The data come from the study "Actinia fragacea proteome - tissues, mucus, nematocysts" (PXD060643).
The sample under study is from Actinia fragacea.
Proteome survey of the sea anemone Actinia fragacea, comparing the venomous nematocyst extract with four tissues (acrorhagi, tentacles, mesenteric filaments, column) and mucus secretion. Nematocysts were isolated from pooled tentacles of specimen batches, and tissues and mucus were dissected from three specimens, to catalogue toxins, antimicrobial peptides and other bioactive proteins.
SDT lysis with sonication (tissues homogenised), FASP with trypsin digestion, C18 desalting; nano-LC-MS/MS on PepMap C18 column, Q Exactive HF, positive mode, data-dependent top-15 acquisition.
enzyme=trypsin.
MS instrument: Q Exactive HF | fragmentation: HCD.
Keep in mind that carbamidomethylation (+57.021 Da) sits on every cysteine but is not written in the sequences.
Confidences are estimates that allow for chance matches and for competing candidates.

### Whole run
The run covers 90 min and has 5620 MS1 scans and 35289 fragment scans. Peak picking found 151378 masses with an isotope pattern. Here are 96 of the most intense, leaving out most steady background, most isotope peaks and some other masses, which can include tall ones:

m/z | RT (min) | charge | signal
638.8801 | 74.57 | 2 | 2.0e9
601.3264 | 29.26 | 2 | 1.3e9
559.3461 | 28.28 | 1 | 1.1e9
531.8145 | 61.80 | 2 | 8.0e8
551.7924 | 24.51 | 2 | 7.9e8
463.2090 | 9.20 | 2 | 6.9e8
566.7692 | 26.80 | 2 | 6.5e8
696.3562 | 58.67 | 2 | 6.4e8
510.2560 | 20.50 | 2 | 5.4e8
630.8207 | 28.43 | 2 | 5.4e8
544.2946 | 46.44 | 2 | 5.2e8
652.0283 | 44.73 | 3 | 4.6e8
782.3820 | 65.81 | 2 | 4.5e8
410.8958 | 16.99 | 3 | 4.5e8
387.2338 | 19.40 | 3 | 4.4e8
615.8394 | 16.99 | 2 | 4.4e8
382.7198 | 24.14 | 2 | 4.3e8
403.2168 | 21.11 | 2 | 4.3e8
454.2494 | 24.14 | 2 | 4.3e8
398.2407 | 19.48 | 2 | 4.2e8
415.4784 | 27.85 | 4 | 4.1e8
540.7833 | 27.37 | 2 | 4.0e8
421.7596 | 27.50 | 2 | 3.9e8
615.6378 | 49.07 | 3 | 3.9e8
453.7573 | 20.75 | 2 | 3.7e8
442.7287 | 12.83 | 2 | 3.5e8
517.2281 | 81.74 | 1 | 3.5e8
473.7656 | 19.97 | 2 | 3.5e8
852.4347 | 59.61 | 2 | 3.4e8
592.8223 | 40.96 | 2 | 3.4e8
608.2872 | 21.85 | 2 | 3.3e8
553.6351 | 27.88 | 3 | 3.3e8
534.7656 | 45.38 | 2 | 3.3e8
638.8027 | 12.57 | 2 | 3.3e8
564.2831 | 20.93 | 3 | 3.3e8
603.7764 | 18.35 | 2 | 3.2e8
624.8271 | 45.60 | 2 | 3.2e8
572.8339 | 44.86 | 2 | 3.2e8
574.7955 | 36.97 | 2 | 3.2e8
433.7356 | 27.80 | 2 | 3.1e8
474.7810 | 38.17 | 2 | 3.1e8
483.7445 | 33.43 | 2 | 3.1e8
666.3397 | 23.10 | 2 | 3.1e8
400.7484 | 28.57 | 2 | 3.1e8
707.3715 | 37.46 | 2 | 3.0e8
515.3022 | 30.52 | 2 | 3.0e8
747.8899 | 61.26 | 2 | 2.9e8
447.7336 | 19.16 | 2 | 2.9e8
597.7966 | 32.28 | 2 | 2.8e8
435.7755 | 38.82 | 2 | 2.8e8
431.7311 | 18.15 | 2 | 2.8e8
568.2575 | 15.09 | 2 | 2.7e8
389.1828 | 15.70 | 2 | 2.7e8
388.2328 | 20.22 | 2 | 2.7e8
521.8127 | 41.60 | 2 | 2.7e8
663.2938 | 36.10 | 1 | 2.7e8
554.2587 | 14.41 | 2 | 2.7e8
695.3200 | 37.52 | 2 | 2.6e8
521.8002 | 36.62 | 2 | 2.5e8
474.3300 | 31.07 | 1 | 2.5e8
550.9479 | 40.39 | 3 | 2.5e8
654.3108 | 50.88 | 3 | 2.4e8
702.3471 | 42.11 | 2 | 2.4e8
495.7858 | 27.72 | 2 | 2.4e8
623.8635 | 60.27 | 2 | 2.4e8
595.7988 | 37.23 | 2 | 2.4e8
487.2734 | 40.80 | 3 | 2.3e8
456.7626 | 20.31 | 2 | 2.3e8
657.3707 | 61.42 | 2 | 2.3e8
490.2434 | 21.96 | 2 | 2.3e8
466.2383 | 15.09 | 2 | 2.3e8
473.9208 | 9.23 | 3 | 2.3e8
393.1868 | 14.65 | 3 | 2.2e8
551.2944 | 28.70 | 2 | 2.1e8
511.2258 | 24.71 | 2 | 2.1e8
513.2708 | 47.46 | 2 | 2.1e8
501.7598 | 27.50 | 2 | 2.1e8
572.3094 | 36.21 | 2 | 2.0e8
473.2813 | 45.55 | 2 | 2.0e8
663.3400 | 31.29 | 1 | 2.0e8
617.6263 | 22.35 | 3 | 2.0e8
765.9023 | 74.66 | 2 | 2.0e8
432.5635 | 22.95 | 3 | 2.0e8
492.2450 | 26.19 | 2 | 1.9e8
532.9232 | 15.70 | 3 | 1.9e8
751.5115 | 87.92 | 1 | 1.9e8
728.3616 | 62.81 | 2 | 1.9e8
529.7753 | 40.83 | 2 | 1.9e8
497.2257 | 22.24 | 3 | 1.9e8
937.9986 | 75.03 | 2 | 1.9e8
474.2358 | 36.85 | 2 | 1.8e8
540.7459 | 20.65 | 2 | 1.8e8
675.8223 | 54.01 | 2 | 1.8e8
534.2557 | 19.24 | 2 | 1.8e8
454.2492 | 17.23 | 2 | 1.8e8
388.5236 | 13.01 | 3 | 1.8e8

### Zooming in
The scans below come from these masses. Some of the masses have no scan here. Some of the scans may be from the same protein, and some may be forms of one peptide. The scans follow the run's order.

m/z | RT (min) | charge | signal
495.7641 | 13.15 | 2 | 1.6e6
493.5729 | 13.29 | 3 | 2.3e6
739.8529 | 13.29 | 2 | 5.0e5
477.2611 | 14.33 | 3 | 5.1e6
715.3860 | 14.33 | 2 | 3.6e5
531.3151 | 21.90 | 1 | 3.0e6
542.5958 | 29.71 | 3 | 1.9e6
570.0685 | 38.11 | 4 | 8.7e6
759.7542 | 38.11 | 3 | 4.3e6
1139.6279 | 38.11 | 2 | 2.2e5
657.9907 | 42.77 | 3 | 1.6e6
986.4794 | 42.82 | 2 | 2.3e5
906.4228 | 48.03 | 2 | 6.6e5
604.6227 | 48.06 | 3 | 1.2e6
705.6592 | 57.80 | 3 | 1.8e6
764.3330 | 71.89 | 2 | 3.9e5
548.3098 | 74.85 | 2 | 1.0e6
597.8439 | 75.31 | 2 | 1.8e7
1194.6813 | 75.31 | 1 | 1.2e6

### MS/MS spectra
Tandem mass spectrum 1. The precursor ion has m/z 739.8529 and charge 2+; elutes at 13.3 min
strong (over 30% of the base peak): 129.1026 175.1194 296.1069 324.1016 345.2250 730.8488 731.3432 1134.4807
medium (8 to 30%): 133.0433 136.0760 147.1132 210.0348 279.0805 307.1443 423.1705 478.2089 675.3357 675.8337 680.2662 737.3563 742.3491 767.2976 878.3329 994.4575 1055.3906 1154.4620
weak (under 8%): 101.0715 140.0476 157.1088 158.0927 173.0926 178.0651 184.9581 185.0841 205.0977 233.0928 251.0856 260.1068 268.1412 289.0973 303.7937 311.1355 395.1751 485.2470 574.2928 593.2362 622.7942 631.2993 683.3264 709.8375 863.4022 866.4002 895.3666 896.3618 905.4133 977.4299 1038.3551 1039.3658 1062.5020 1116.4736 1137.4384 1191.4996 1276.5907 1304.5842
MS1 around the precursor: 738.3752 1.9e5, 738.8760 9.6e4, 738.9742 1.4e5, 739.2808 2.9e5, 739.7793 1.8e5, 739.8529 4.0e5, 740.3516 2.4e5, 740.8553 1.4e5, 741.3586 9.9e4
Assignments: 175.12 -> y1 +R, 345.23 -> y3 +GL, 574.29 -> y5 +ND, 737.36 -> y6 +Y, 866.40 -> y7 +E, 994.46 -> y8 +Q, 675.34 -> y11(2+) +AQR, 485.25 -> b4, 742.35 -> b6 +QE, 905.41 -> b7 +Y, 1134.48 -> b9 +ND, 1191.50 -> b10 +G, 1304.58 -> b11 +L, 157.11 -> y1-H2O, 158.09 -> y1-NH3, 977.43 -> y8-NH3, 631.30 -> y10-NH3(2+), 311.14 -> b3-H2O, 1116.47 -> b9-H2O, 173.09 -> a2, 1276.59 -> a11, 730.85 -> precursor-H2O(2+), 731.34 -> precursor-NH3(2+), 101.07 -> imm. Q, 136.08 -> imm. Y, 675.83 -> y11(2+)+i
Peptide matches:
1. EAQRQEYNDGLR [99%]
Looks chimeric with: CYVCQSSDGNCK, 2+, precursor 739.28. Ions: 147.11 -> y1, 307.14 -> y2, 324.10 -> b2, 423.17 -> b3, 478.21 -> y4, 593.24 -> y5, 680.27 -> y6, 767.30 -> y7, 1055.39 -> y9, 1154.46 -> y10

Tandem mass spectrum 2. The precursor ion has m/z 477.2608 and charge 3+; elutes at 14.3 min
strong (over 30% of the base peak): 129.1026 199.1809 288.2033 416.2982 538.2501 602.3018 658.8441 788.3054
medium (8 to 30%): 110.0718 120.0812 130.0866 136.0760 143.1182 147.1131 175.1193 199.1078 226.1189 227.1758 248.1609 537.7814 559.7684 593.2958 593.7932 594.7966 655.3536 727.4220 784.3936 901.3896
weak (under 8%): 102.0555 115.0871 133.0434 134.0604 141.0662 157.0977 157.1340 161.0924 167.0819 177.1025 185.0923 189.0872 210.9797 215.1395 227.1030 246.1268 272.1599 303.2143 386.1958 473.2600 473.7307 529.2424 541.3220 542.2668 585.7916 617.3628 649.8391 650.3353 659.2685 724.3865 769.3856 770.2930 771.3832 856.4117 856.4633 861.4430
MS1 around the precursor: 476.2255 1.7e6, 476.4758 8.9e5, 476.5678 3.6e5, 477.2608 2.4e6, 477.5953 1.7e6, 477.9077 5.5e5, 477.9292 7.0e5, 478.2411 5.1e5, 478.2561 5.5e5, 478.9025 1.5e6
Assignments: 147.11 -> y1 +K, 303.21 -> y2 +R, 416.30 -> y3 +L, 473.26 -> y7(2+), 537.78 -> y8(2+) +E, 602.30 -> y9(2+) +E, 658.84 -> y10(2+) +I, 227.18 -> b2 +II, 129.10 -> y1-H2O, 130.09 -> y1-NH3, 593.30 -> y9-H2O(2+), 593.79 -> y9-NH3(2+), 649.84 -> y10-H2O(2+), 650.34 -> y10-NH3(2+), 199.18 -> a2, 102.06 -> imm. E
Peptide matches:
1. IIEEREEDLRK [99%]

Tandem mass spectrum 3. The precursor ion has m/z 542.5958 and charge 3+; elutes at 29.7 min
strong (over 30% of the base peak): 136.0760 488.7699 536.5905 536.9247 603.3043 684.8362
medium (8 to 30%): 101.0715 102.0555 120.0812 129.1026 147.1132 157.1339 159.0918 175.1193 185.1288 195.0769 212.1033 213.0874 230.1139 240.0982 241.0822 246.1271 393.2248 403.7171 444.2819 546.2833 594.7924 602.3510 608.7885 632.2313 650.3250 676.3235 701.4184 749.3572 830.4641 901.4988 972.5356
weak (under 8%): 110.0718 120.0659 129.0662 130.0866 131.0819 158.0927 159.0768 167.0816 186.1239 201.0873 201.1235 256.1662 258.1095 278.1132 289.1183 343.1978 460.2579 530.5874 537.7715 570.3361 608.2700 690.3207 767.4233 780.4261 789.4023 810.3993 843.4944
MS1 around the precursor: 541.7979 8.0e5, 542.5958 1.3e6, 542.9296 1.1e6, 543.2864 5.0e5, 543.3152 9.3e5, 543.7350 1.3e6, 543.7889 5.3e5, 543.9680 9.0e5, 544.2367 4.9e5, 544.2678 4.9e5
Assignments: 175.12 -> y1 +R, 393.22 -> y3 +FA, 650.33 -> y5 +QE, 403.72 -> y6(2+) +R, 460.26 -> y7(2+) +L, 488.77 -> y8(2+) +G, 546.28 -> y9(2+) +D, 603.30 -> y10(2+) +N, 684.84 -> y11(2+) +Y, 749.36 -> y12(2+) +E, 258.11 -> b2 +QE, 158.09 -> y1-NH3, 789.40 -> y6-NH3, 901.50 -> y7-H2O, 537.77 -> y9-NH3(2+), 594.79 -> y10-NH3(2+), 676.32 -> y11-NH3(2+), 240.10 -> b2-H2O, 241.08 -> b2-NH3, 632.23 -> b5-H2O, 608.27 -> b10-H2O(2+), 101.07 -> a1, 230.11 -> a2, 536.59 -> precursor-H2O(3+), 278.11 -> int YN, 102.06 -> imm. E, 120.08 -> imm. F, 136.08 -> imm. Y, 536.92 -> precursor-H2O(3+)+i
Peptide matches:
1. QEYNDGLRQEFAR [99%]
Looks chimeric with: IAAEVSAPLSK, 2+, precursor 543.32. Ions: 147.11 -> y1, 185.13 -> b2, 256.17 -> b3, 444.28 -> y4, 602.35 -> y6, 701.42 -> y7, 830.46 -> y8, 972.54 -> y10

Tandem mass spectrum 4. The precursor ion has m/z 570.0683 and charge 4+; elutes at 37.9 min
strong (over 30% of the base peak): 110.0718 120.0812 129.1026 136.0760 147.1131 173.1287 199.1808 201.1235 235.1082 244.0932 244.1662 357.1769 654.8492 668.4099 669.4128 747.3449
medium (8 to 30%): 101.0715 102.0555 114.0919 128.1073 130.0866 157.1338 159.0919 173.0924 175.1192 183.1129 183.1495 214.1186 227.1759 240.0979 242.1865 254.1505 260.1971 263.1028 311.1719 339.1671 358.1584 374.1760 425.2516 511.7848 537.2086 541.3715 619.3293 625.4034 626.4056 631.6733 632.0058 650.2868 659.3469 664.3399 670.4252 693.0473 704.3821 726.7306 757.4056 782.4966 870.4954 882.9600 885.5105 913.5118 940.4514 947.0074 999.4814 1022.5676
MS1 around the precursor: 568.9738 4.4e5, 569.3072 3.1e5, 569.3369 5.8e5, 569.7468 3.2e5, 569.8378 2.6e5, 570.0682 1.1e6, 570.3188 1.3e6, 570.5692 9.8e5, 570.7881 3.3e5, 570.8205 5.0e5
Assignments: 147.11 -> y1 +K, 260.20 -> y2 +I, 541.37 -> y5 +PAI, 885.51 -> y8 +EQS, 1022.57 -> y9 +H, 511.78 -> y9(2+), 619.33 -> y11(2+) +SQ, 654.85 -> y12(2+) +A, 704.38 -> y13(2+) +V, 882.96 -> y16(2+) +DEL, 947.01 -> y17(2+) +K, 631.67 -> y17(3+), 693.05 -> y19(3+) +AL, 726.73 -> y20(3+) +T, 201.12 -> b2 +VT, 757.41 -> b7, 870.50 -> b8 +L, 129.10 -> y1-H2O, 130.09 -> y1-NH3, 242.19 -> y2-H2O, 183.11 -> b2-H2O, 254.15 -> b3-H2O, 173.13 -> a2, 244.17 -> a3, 358.16 -> int DEL, 101.07 -> imm. Q, 102.06 -> imm. E, 110.07 -> imm. H, 632.01 -> y17(3+)+i
Peptide matches:
1. VTALKDELVASQHEQSPAIIK [99%]

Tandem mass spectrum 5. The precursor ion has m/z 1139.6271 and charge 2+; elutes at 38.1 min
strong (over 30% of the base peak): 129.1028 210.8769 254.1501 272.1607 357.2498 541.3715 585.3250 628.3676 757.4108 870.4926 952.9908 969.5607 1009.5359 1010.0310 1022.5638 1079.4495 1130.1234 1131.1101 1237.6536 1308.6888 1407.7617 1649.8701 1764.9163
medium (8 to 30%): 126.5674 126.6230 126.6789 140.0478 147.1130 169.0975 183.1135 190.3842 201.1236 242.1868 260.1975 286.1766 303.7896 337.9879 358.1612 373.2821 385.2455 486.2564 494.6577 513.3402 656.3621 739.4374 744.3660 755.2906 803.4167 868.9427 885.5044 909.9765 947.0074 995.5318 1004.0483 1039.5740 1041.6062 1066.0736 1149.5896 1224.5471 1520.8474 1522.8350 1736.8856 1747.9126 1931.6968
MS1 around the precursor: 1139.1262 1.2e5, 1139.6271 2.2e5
Assignments: 147.11 -> y1 +K, 260.20 -> y2 +I, 373.28 -> y3 +I, 541.37 -> y5 +PA, 885.50 -> y8 +EQS, 1022.56 -> y9 +H, 1237.65 -> y11 +SQ, 1308.69 -> y12 +A, 1407.76 -> y13 +V, 1520.85 -> y14 +L, 1764.92 -> y16 +DE, 947.01 -> y17(2+) +K, 201.12 -> b2 +VT, 272.16 -> b3 +A, 385.25 -> b4 +L, 513.34 -> b5 +K, 628.37 -> b6 +D, 757.41 -> b7 +E, 870.49 -> b8 +L, 969.56 -> b9 +V, 1736.89 -> b16, 868.94 -> b16(2+), 952.99 -> b18(2+) +PA, 1009.54 -> b19(2+) +I, 1066.07 -> b20(2+) +I, 129.10 -> y1-H2O, 242.19 -> y2-H2O, 739.44 -> y7-NH3, 183.11 -> b2-H2O, 254.15 -> b3-H2O, 357.25 -> a4, 1130.12 -> precursor-H2O(2+), 169.10 -> int PA, 286.18 -> int TAL, 358.16 -> int DEL, 486.26 -> int LKDE, 1010.03 -> b19(2+)+i
Peptide matches:
1. VTALKDELVASQHEQSPAIIK at M+1 [99%]

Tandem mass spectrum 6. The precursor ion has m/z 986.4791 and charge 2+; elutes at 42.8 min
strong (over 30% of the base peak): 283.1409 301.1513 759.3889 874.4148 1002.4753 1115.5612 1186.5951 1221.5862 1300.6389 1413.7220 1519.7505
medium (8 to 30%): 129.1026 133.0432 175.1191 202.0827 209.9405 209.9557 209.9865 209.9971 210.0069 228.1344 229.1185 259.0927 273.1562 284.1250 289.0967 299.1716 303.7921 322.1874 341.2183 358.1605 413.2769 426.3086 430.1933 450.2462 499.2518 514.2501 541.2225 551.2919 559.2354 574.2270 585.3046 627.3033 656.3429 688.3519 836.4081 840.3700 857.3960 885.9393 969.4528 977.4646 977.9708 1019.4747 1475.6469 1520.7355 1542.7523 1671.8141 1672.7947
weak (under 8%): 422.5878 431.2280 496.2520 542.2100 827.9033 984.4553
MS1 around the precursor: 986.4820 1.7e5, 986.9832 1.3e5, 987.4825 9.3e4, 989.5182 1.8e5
Assignments: 175.12 -> y1 +R, 322.19 -> y2 +F, 450.25 -> y3 +Q, 551.29 -> y4 +T, 688.35 -> y5 +H, 759.39 -> y6 +A, 874.41 -> y7 +D, 1002.48 -> y8 +Q, 1115.56 -> y9 +L, 1186.60 -> y10 +A, 1300.64 -> y11 +N, 1413.72 -> y12 +I, 1542.75 -> y13 +E, 1671.81 -> y14 +E, 836.41 -> y14(2+), 885.94 -> y15(2+) +V, 202.08 -> b2 +NS, 301.15 -> b3 +V, 430.19 -> b4 +E, 559.24 -> b5 +E, 857.40 -> b8 +INA, 984.46 -> y8-H2O, 283.14 -> b3-H2O, 284.13 -> b3-NH3, 541.22 -> b5-H2O, 542.21 -> b5-NH3, 840.37 -> b8-NH3, 273.16 -> a3, 977.97 -> precursor-NH3(2+), 228.13 -> int IN, 229.12 -> int VE, 259.09 -> int EE, 299.17 -> int INA, 358.16 -> int VEE
Peptide matches:
1. NSVEEINALQDAHTQFR [99%]

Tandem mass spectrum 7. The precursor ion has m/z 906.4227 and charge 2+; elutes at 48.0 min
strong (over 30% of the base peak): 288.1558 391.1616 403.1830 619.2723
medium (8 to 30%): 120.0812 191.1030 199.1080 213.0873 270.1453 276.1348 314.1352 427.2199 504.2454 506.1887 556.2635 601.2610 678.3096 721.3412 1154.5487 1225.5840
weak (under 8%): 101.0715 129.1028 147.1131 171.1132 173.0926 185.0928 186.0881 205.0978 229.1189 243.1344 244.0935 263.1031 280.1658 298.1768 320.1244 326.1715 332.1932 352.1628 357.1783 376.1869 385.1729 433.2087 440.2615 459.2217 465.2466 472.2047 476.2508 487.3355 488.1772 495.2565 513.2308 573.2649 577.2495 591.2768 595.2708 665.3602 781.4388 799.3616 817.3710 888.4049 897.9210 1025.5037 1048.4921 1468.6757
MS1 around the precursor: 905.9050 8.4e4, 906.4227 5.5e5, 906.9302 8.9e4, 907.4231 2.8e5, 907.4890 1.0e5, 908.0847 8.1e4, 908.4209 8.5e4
Assignments: 147.11 -> y1 +K, 487.34 -> y4 +ALR, 781.44 -> y6 +MY, 1025.50 -> y8 +ED, 1154.55 -> y9 +E, 1225.58 -> y10 +A, 1468.68 -> y12 +DQ, 129.10 -> y1-H2O, 504.25 -> y8-H2O(2+), 213.09 -> b2-H2O, 326.17 -> b3-H2O, 897.92 -> precursor-NH3(2+), 101.07 -> imm. Q
Peptide matches:
1. ETLDQAEEDMYALRK [90%]

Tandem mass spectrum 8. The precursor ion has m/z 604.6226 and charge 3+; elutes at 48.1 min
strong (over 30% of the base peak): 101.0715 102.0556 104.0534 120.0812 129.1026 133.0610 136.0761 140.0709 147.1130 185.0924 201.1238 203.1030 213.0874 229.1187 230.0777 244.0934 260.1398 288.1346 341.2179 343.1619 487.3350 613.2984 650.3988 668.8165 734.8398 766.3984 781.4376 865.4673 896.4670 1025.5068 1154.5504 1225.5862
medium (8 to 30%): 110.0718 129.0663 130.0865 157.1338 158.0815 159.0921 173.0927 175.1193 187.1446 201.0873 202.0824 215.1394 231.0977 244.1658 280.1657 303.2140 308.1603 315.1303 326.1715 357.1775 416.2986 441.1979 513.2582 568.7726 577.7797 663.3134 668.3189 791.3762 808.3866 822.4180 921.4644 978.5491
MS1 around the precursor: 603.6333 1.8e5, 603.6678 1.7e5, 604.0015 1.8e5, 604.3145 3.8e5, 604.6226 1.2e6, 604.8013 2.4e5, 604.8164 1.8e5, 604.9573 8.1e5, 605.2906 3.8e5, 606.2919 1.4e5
The same neutral mass as scan 7, in a different charge state and at about the same time. The peaks in common include that scan's y1, y4, y6, y8, y9 and y10.
Assignments: 147.11 -> y1 +K, 303.21 -> y2 +R, 416.30 -> y3 +L, 487.34 -> y4 +A, 650.40 -> y5 +Y, 781.44 -> y6 +M, 896.47 -> y7 +D, 1025.51 -> y8 +E, 513.26 -> y8(2+), 1154.55 -> y9 +E, 577.78 -> y9(2+), 1225.59 -> y10 +A, 613.30 -> y10(2+), 734.84 -> y12(2+) +DQ, 791.38 -> y13(2+) +L, 231.10 -> b2 +ET, 129.10 -> y1-H2O, 130.09 -> y1-NH3, 568.77 -> y9-H2O(2+), 668.32 -> y11-H2O(2+), 668.82 -> y11-NH3(2+), 213.09 -> b2-H2O, 326.17 -> b3-H2O, 441.20 -> b4-H2O, 102.06 -> a1, 203.10 -> a2, 173.09 -> int AE-CO, 187.14 -> int TL-CO, 201.09 -> int AE, 201.12 -> int LD-CO, 215.14 -> int TL, 229.12 -> int LD, 244.09 -> int DQ, 315.13 -> int DQA, 357.18 -> int LDQ, 101.07 -> imm. Q, 104.05 -> imm. M, 136.08 -> imm. Y
Peptide matches:
1. ETLDQAEEDMYALRK [99%]

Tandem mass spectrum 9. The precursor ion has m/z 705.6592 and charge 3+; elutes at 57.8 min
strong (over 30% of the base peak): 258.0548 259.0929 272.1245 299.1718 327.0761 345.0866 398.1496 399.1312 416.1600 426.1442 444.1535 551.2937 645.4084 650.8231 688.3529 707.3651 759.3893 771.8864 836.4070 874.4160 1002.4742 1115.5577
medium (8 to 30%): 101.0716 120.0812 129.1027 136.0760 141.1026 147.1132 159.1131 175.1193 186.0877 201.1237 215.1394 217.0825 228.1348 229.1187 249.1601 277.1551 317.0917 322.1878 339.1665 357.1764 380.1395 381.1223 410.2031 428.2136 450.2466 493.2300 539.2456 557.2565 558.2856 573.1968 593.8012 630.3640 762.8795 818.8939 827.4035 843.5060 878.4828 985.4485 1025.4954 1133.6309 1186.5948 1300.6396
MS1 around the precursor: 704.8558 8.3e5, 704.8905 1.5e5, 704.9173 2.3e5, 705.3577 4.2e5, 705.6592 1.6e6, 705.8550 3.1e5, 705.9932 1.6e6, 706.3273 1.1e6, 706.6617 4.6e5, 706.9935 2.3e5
Compared with scan 6, this peptide measures about 143.01 Da heavier. The peaks in common include that scan's y5, y6, y7, y8, y9, y10, y11 and y14(2+). Moved by the same mass: that scan's b2 to 345.09 (b3 here), b3 to 444.15 (b4 here), b4 to 573.20 (b5 here).
Assignments: 175.12 -> y1 +R, 322.19 -> y2 +F, 450.25 -> y3 +Q, 551.29 -> y4 +T, 688.35 -> y5 +H, 759.39 -> y6 +A, 874.42 -> y7 +D, 1002.47 -> y8 +Q, 1115.56 -> y9 +L, 558.29 -> y9(2+), 1186.59 -> y10 +A, 593.80 -> y10(2+), 1300.64 -> y11 +N, 650.82 -> y11(2+), 707.37 -> y12(2+) +I, 771.89 -> y13(2+) +E, 836.41 -> y14(2+) +E, 258.05 -> b2 +CN[Ammonia-loss], 345.09 -> b3 +S, 444.15 -> b4 +V, 573.20 -> b5 +E, 985.45 -> y8-NH3, 493.23 -> y8-NH3(2+), 762.88 -> y13-H2O(2+), 827.40 -> y14-H2O(2+), 327.08 -> b3-H2O, 426.14 -> b4-H2O, 317.09 -> a3, 416.16 -> a4, 186.09 -> int NA, 201.12 -> int VE-CO, 228.13 -> int IN, 229.12 -> int VE, 259.09 -> int EE, 299.17 -> int INA, 339.17 -> int EIN-H2O, 357.18 -> int EIN, 428.21 -> int EINA, 101.07 -> imm. Q, 120.08 -> imm. F
Peptide matches:
1. CN[Ammonia-loss]SVEEINALQDAHTQFR [75%]

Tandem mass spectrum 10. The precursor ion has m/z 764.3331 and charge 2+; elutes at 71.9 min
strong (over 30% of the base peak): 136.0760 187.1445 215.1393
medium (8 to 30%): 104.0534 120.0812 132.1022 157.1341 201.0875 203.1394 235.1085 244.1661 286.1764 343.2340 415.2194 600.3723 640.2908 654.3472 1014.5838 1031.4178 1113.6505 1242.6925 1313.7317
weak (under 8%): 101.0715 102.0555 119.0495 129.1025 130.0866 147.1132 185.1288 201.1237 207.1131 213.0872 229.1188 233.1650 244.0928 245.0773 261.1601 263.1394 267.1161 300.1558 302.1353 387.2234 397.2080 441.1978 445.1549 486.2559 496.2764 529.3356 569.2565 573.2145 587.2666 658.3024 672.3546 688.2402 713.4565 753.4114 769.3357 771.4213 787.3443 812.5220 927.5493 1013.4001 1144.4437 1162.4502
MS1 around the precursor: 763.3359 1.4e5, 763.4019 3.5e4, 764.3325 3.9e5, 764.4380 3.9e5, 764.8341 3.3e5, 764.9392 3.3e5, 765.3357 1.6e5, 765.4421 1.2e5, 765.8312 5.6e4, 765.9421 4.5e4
Assignments: 132.10 -> y1 +L, 203.14 -> y2 +A, 587.27 -> b5, 658.30 -> b6 +A, 787.34 -> b7 +E, 1031.42 -> b9 +ED, 1162.45 -> b10 +M, 185.13 -> y2-H2O, 213.09 -> b2-H2O, 441.20 -> b4-H2O, 569.26 -> b5-H2O, 640.29 -> b6-H2O, 769.34 -> b7-H2O, 1013.40 -> b9-H2O, 1144.44 -> b10-H2O, 102.06 -> a1, 445.15 -> int AEED, 101.07 -> imm. Q, 104.05 -> imm. M, 136.08 -> imm. Y
Peptide matches:
1. ETLDQAEEDMYAL [99%]

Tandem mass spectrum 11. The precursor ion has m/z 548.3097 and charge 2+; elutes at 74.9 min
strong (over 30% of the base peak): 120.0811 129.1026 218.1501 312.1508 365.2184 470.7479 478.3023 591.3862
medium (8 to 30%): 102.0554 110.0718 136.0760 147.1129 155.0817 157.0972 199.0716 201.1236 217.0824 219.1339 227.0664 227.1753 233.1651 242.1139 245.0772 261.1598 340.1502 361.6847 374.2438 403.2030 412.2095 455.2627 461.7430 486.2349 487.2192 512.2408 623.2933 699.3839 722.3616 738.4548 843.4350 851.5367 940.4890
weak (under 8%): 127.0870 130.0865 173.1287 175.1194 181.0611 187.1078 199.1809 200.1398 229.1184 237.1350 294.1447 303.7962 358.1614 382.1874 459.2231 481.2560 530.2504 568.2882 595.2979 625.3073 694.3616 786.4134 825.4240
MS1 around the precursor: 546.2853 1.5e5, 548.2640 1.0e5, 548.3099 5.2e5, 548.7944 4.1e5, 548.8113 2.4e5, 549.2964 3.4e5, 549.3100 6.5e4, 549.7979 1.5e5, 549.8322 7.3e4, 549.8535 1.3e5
Assignments: 147.11 -> y1 +K, 218.15 -> y2 +A, 365.22 -> y3 +F, 478.30 -> y4 +L, 591.39 -> y5 +L, 738.45 -> y6 +F, 851.54 -> y7 +L, 245.08 -> b2 +ED, 358.16 -> b3 +L, 129.10 -> y1-H2O, 130.09 -> y1-NH3, 200.14 -> y2-H2O, 201.12 -> y2-NH3, 227.07 -> b2-H2O, 340.15 -> b3-H2O, 487.22 -> b4-H2O, 102.06 -> a1, 217.08 -> a2, 199.18 -> int LL-CO, 227.18 -> int LL, 229.12 -> int DL, 233.17 -> int LF-CO, 261.16 -> int LF, 374.24 -> int LFL, 120.08 -> imm. F
Peptide matches:
1. EDLFLLFAK [99%]

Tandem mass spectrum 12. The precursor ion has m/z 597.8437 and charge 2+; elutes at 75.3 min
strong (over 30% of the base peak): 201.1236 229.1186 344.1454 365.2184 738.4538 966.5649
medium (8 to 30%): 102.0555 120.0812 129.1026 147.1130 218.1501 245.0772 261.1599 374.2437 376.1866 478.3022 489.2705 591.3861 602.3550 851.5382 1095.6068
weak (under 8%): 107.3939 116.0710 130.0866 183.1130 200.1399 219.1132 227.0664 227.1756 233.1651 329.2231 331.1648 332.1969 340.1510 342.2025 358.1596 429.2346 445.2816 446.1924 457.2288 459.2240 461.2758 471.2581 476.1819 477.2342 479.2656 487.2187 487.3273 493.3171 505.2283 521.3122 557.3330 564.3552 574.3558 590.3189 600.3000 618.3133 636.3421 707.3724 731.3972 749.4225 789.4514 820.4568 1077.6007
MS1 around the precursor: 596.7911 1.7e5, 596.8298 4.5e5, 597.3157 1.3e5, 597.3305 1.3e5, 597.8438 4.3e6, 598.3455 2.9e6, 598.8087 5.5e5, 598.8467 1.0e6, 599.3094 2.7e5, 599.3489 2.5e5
Relative to scan 11, the neutral mass is about 99.07 Da heavier. Shared peaks include scan 11's y1, y2, y3, y4, y5, y6 and y7. Moved by the same mass: scan 11's b2 to 344.15 (b3 here), b3 to 457.23 (b4 here).
Assignments: 147.11 -> y1 +K, 218.15 -> y2 +A, 365.22 -> y3 +F, 478.30 -> y4 +L, 591.39 -> y5 +L, 738.45 -> y6 +F, 851.54 -> y7 +L, 966.56 -> y8 +D, 1095.61 -> y9 +E, 229.12 -> b2 +VE, 344.15 -> b3 +D, 457.23 -> b4 +L, 129.10 -> y1-H2O, 130.09 -> y1-NH3, 200.14 -> y2-H2O, 461.28 -> y4-NH3, 574.36 -> y5-NH3, 1077.60 -> y9-H2O, 201.12 -> a2, 429.23 -> a4, 219.11 -> int FA, 227.07 -> int ED-H2O, 227.18 -> int LL, 233.17 -> int LF-CO, 245.08 -> int ED, 261.16 -> int LF, 332.20 -> int LFA, 340.15 -> int EDL-H2O, 358.16 -> int EDL, 374.24 -> int LFL, 376.19 -> int DLF, 445.28 -> int LLFA, 487.33 -> int LFLL, 489.27 -> int DLFL, 505.23 -> int EDLF, 521.31 -> int FLLF, 102.06 -> imm. E, 120.08 -> imm. F
Peptide matches:
1. VEDLFLLFAK [99%]

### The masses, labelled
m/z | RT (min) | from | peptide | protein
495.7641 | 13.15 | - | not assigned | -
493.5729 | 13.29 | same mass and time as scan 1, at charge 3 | EAQRQEYNDGLR | Spectrin alpha chain, non-erythrocytic 1-like (A0A6P8J9G7)
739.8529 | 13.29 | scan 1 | EAQRQEYNDGLR | Spectrin alpha chain, non-erythrocytic 1-like (A0A6P8J9G7)
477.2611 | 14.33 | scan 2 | IIEEREEDLRK | Spectrin alpha chain, non-erythrocytic 1-like (A0A6P8J9G7)
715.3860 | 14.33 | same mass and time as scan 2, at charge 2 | IIEEREEDLRK | Spectrin alpha chain, non-erythrocytic 1-like (A0A6P8J9G7)
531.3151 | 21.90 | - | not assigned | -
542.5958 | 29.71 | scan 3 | QEYNDGLRQEFAR | Spectrin alpha chain, non-erythrocytic 1-like (A0A6P8J9G7)
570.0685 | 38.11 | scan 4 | VTALKDELVASQHEQSPAIIK | Spectrin alpha chain, non-erythrocytic 1-like (A0A6P8J9G7)
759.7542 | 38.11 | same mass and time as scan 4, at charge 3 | VTALKDELVASQHEQSPAIIK | Spectrin alpha chain, non-erythrocytic 1-like (A0A6P8J9G7)
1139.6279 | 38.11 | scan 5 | VTALKDELVASQHEQSPAIIK at M+1 | Spectrin alpha chain, non-erythrocytic 1-like (A0A6P8J9G7)
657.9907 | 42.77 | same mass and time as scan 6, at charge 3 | NSVEEINALQDAHTQFR | Spectrin alpha chain, non-erythrocytic 1-like (A0A6P8J9G7)
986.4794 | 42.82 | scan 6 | NSVEEINALQDAHTQFR | Spectrin alpha chain, non-erythrocytic 1-like (A0A6P8J9G7)
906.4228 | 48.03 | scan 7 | ETLDQAEEDMYALRK | Spectrin alpha chain, non-erythrocytic 1-like (A0A6P8J9G7)
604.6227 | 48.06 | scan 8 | ETLDQAEEDMYALRK | Spectrin alpha chain, non-erythrocytic 1-like (A0A6P8J9G7)
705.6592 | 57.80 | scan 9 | CN[Ammonia-loss]SVEEINALQDAHTQFR (uncertain) | Spectrin alpha chain, non-erythrocytic 1-like (A0A6P8J9G7), if the peptide is right
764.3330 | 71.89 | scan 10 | ETLDQAEEDMYAL | Spectrin alpha chain, non-erythrocytic 1-like (A0A6P8J9G7)
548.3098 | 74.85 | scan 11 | EDLFLLFAK | Spectrin alpha chain, non-erythrocytic 1-like (A0A6P8J9G7)
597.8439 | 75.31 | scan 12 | VEDLFLLFAK | Spectrin alpha chain, non-erythrocytic 1-like (A0A6P8J9G7)
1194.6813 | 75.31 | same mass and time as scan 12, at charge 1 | VEDLFLLFAK | Spectrin alpha chain, non-erythrocytic 1-like (A0A6P8J9G7)

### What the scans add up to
- Scans 1, 2, 3, 4, 5, 6, 7, 8, 10, 11 and 12: 9 peptides of Spectrin alpha chain, non-erythrocytic 1-like (LOC116308157, A0A6P8J9G7, Actinia tenebrosa). These scans cover residues 1982-2002, 2035-2044, 2067-2098 and 2131-2158 of its 2414 residues. Scan 9 may belong here too.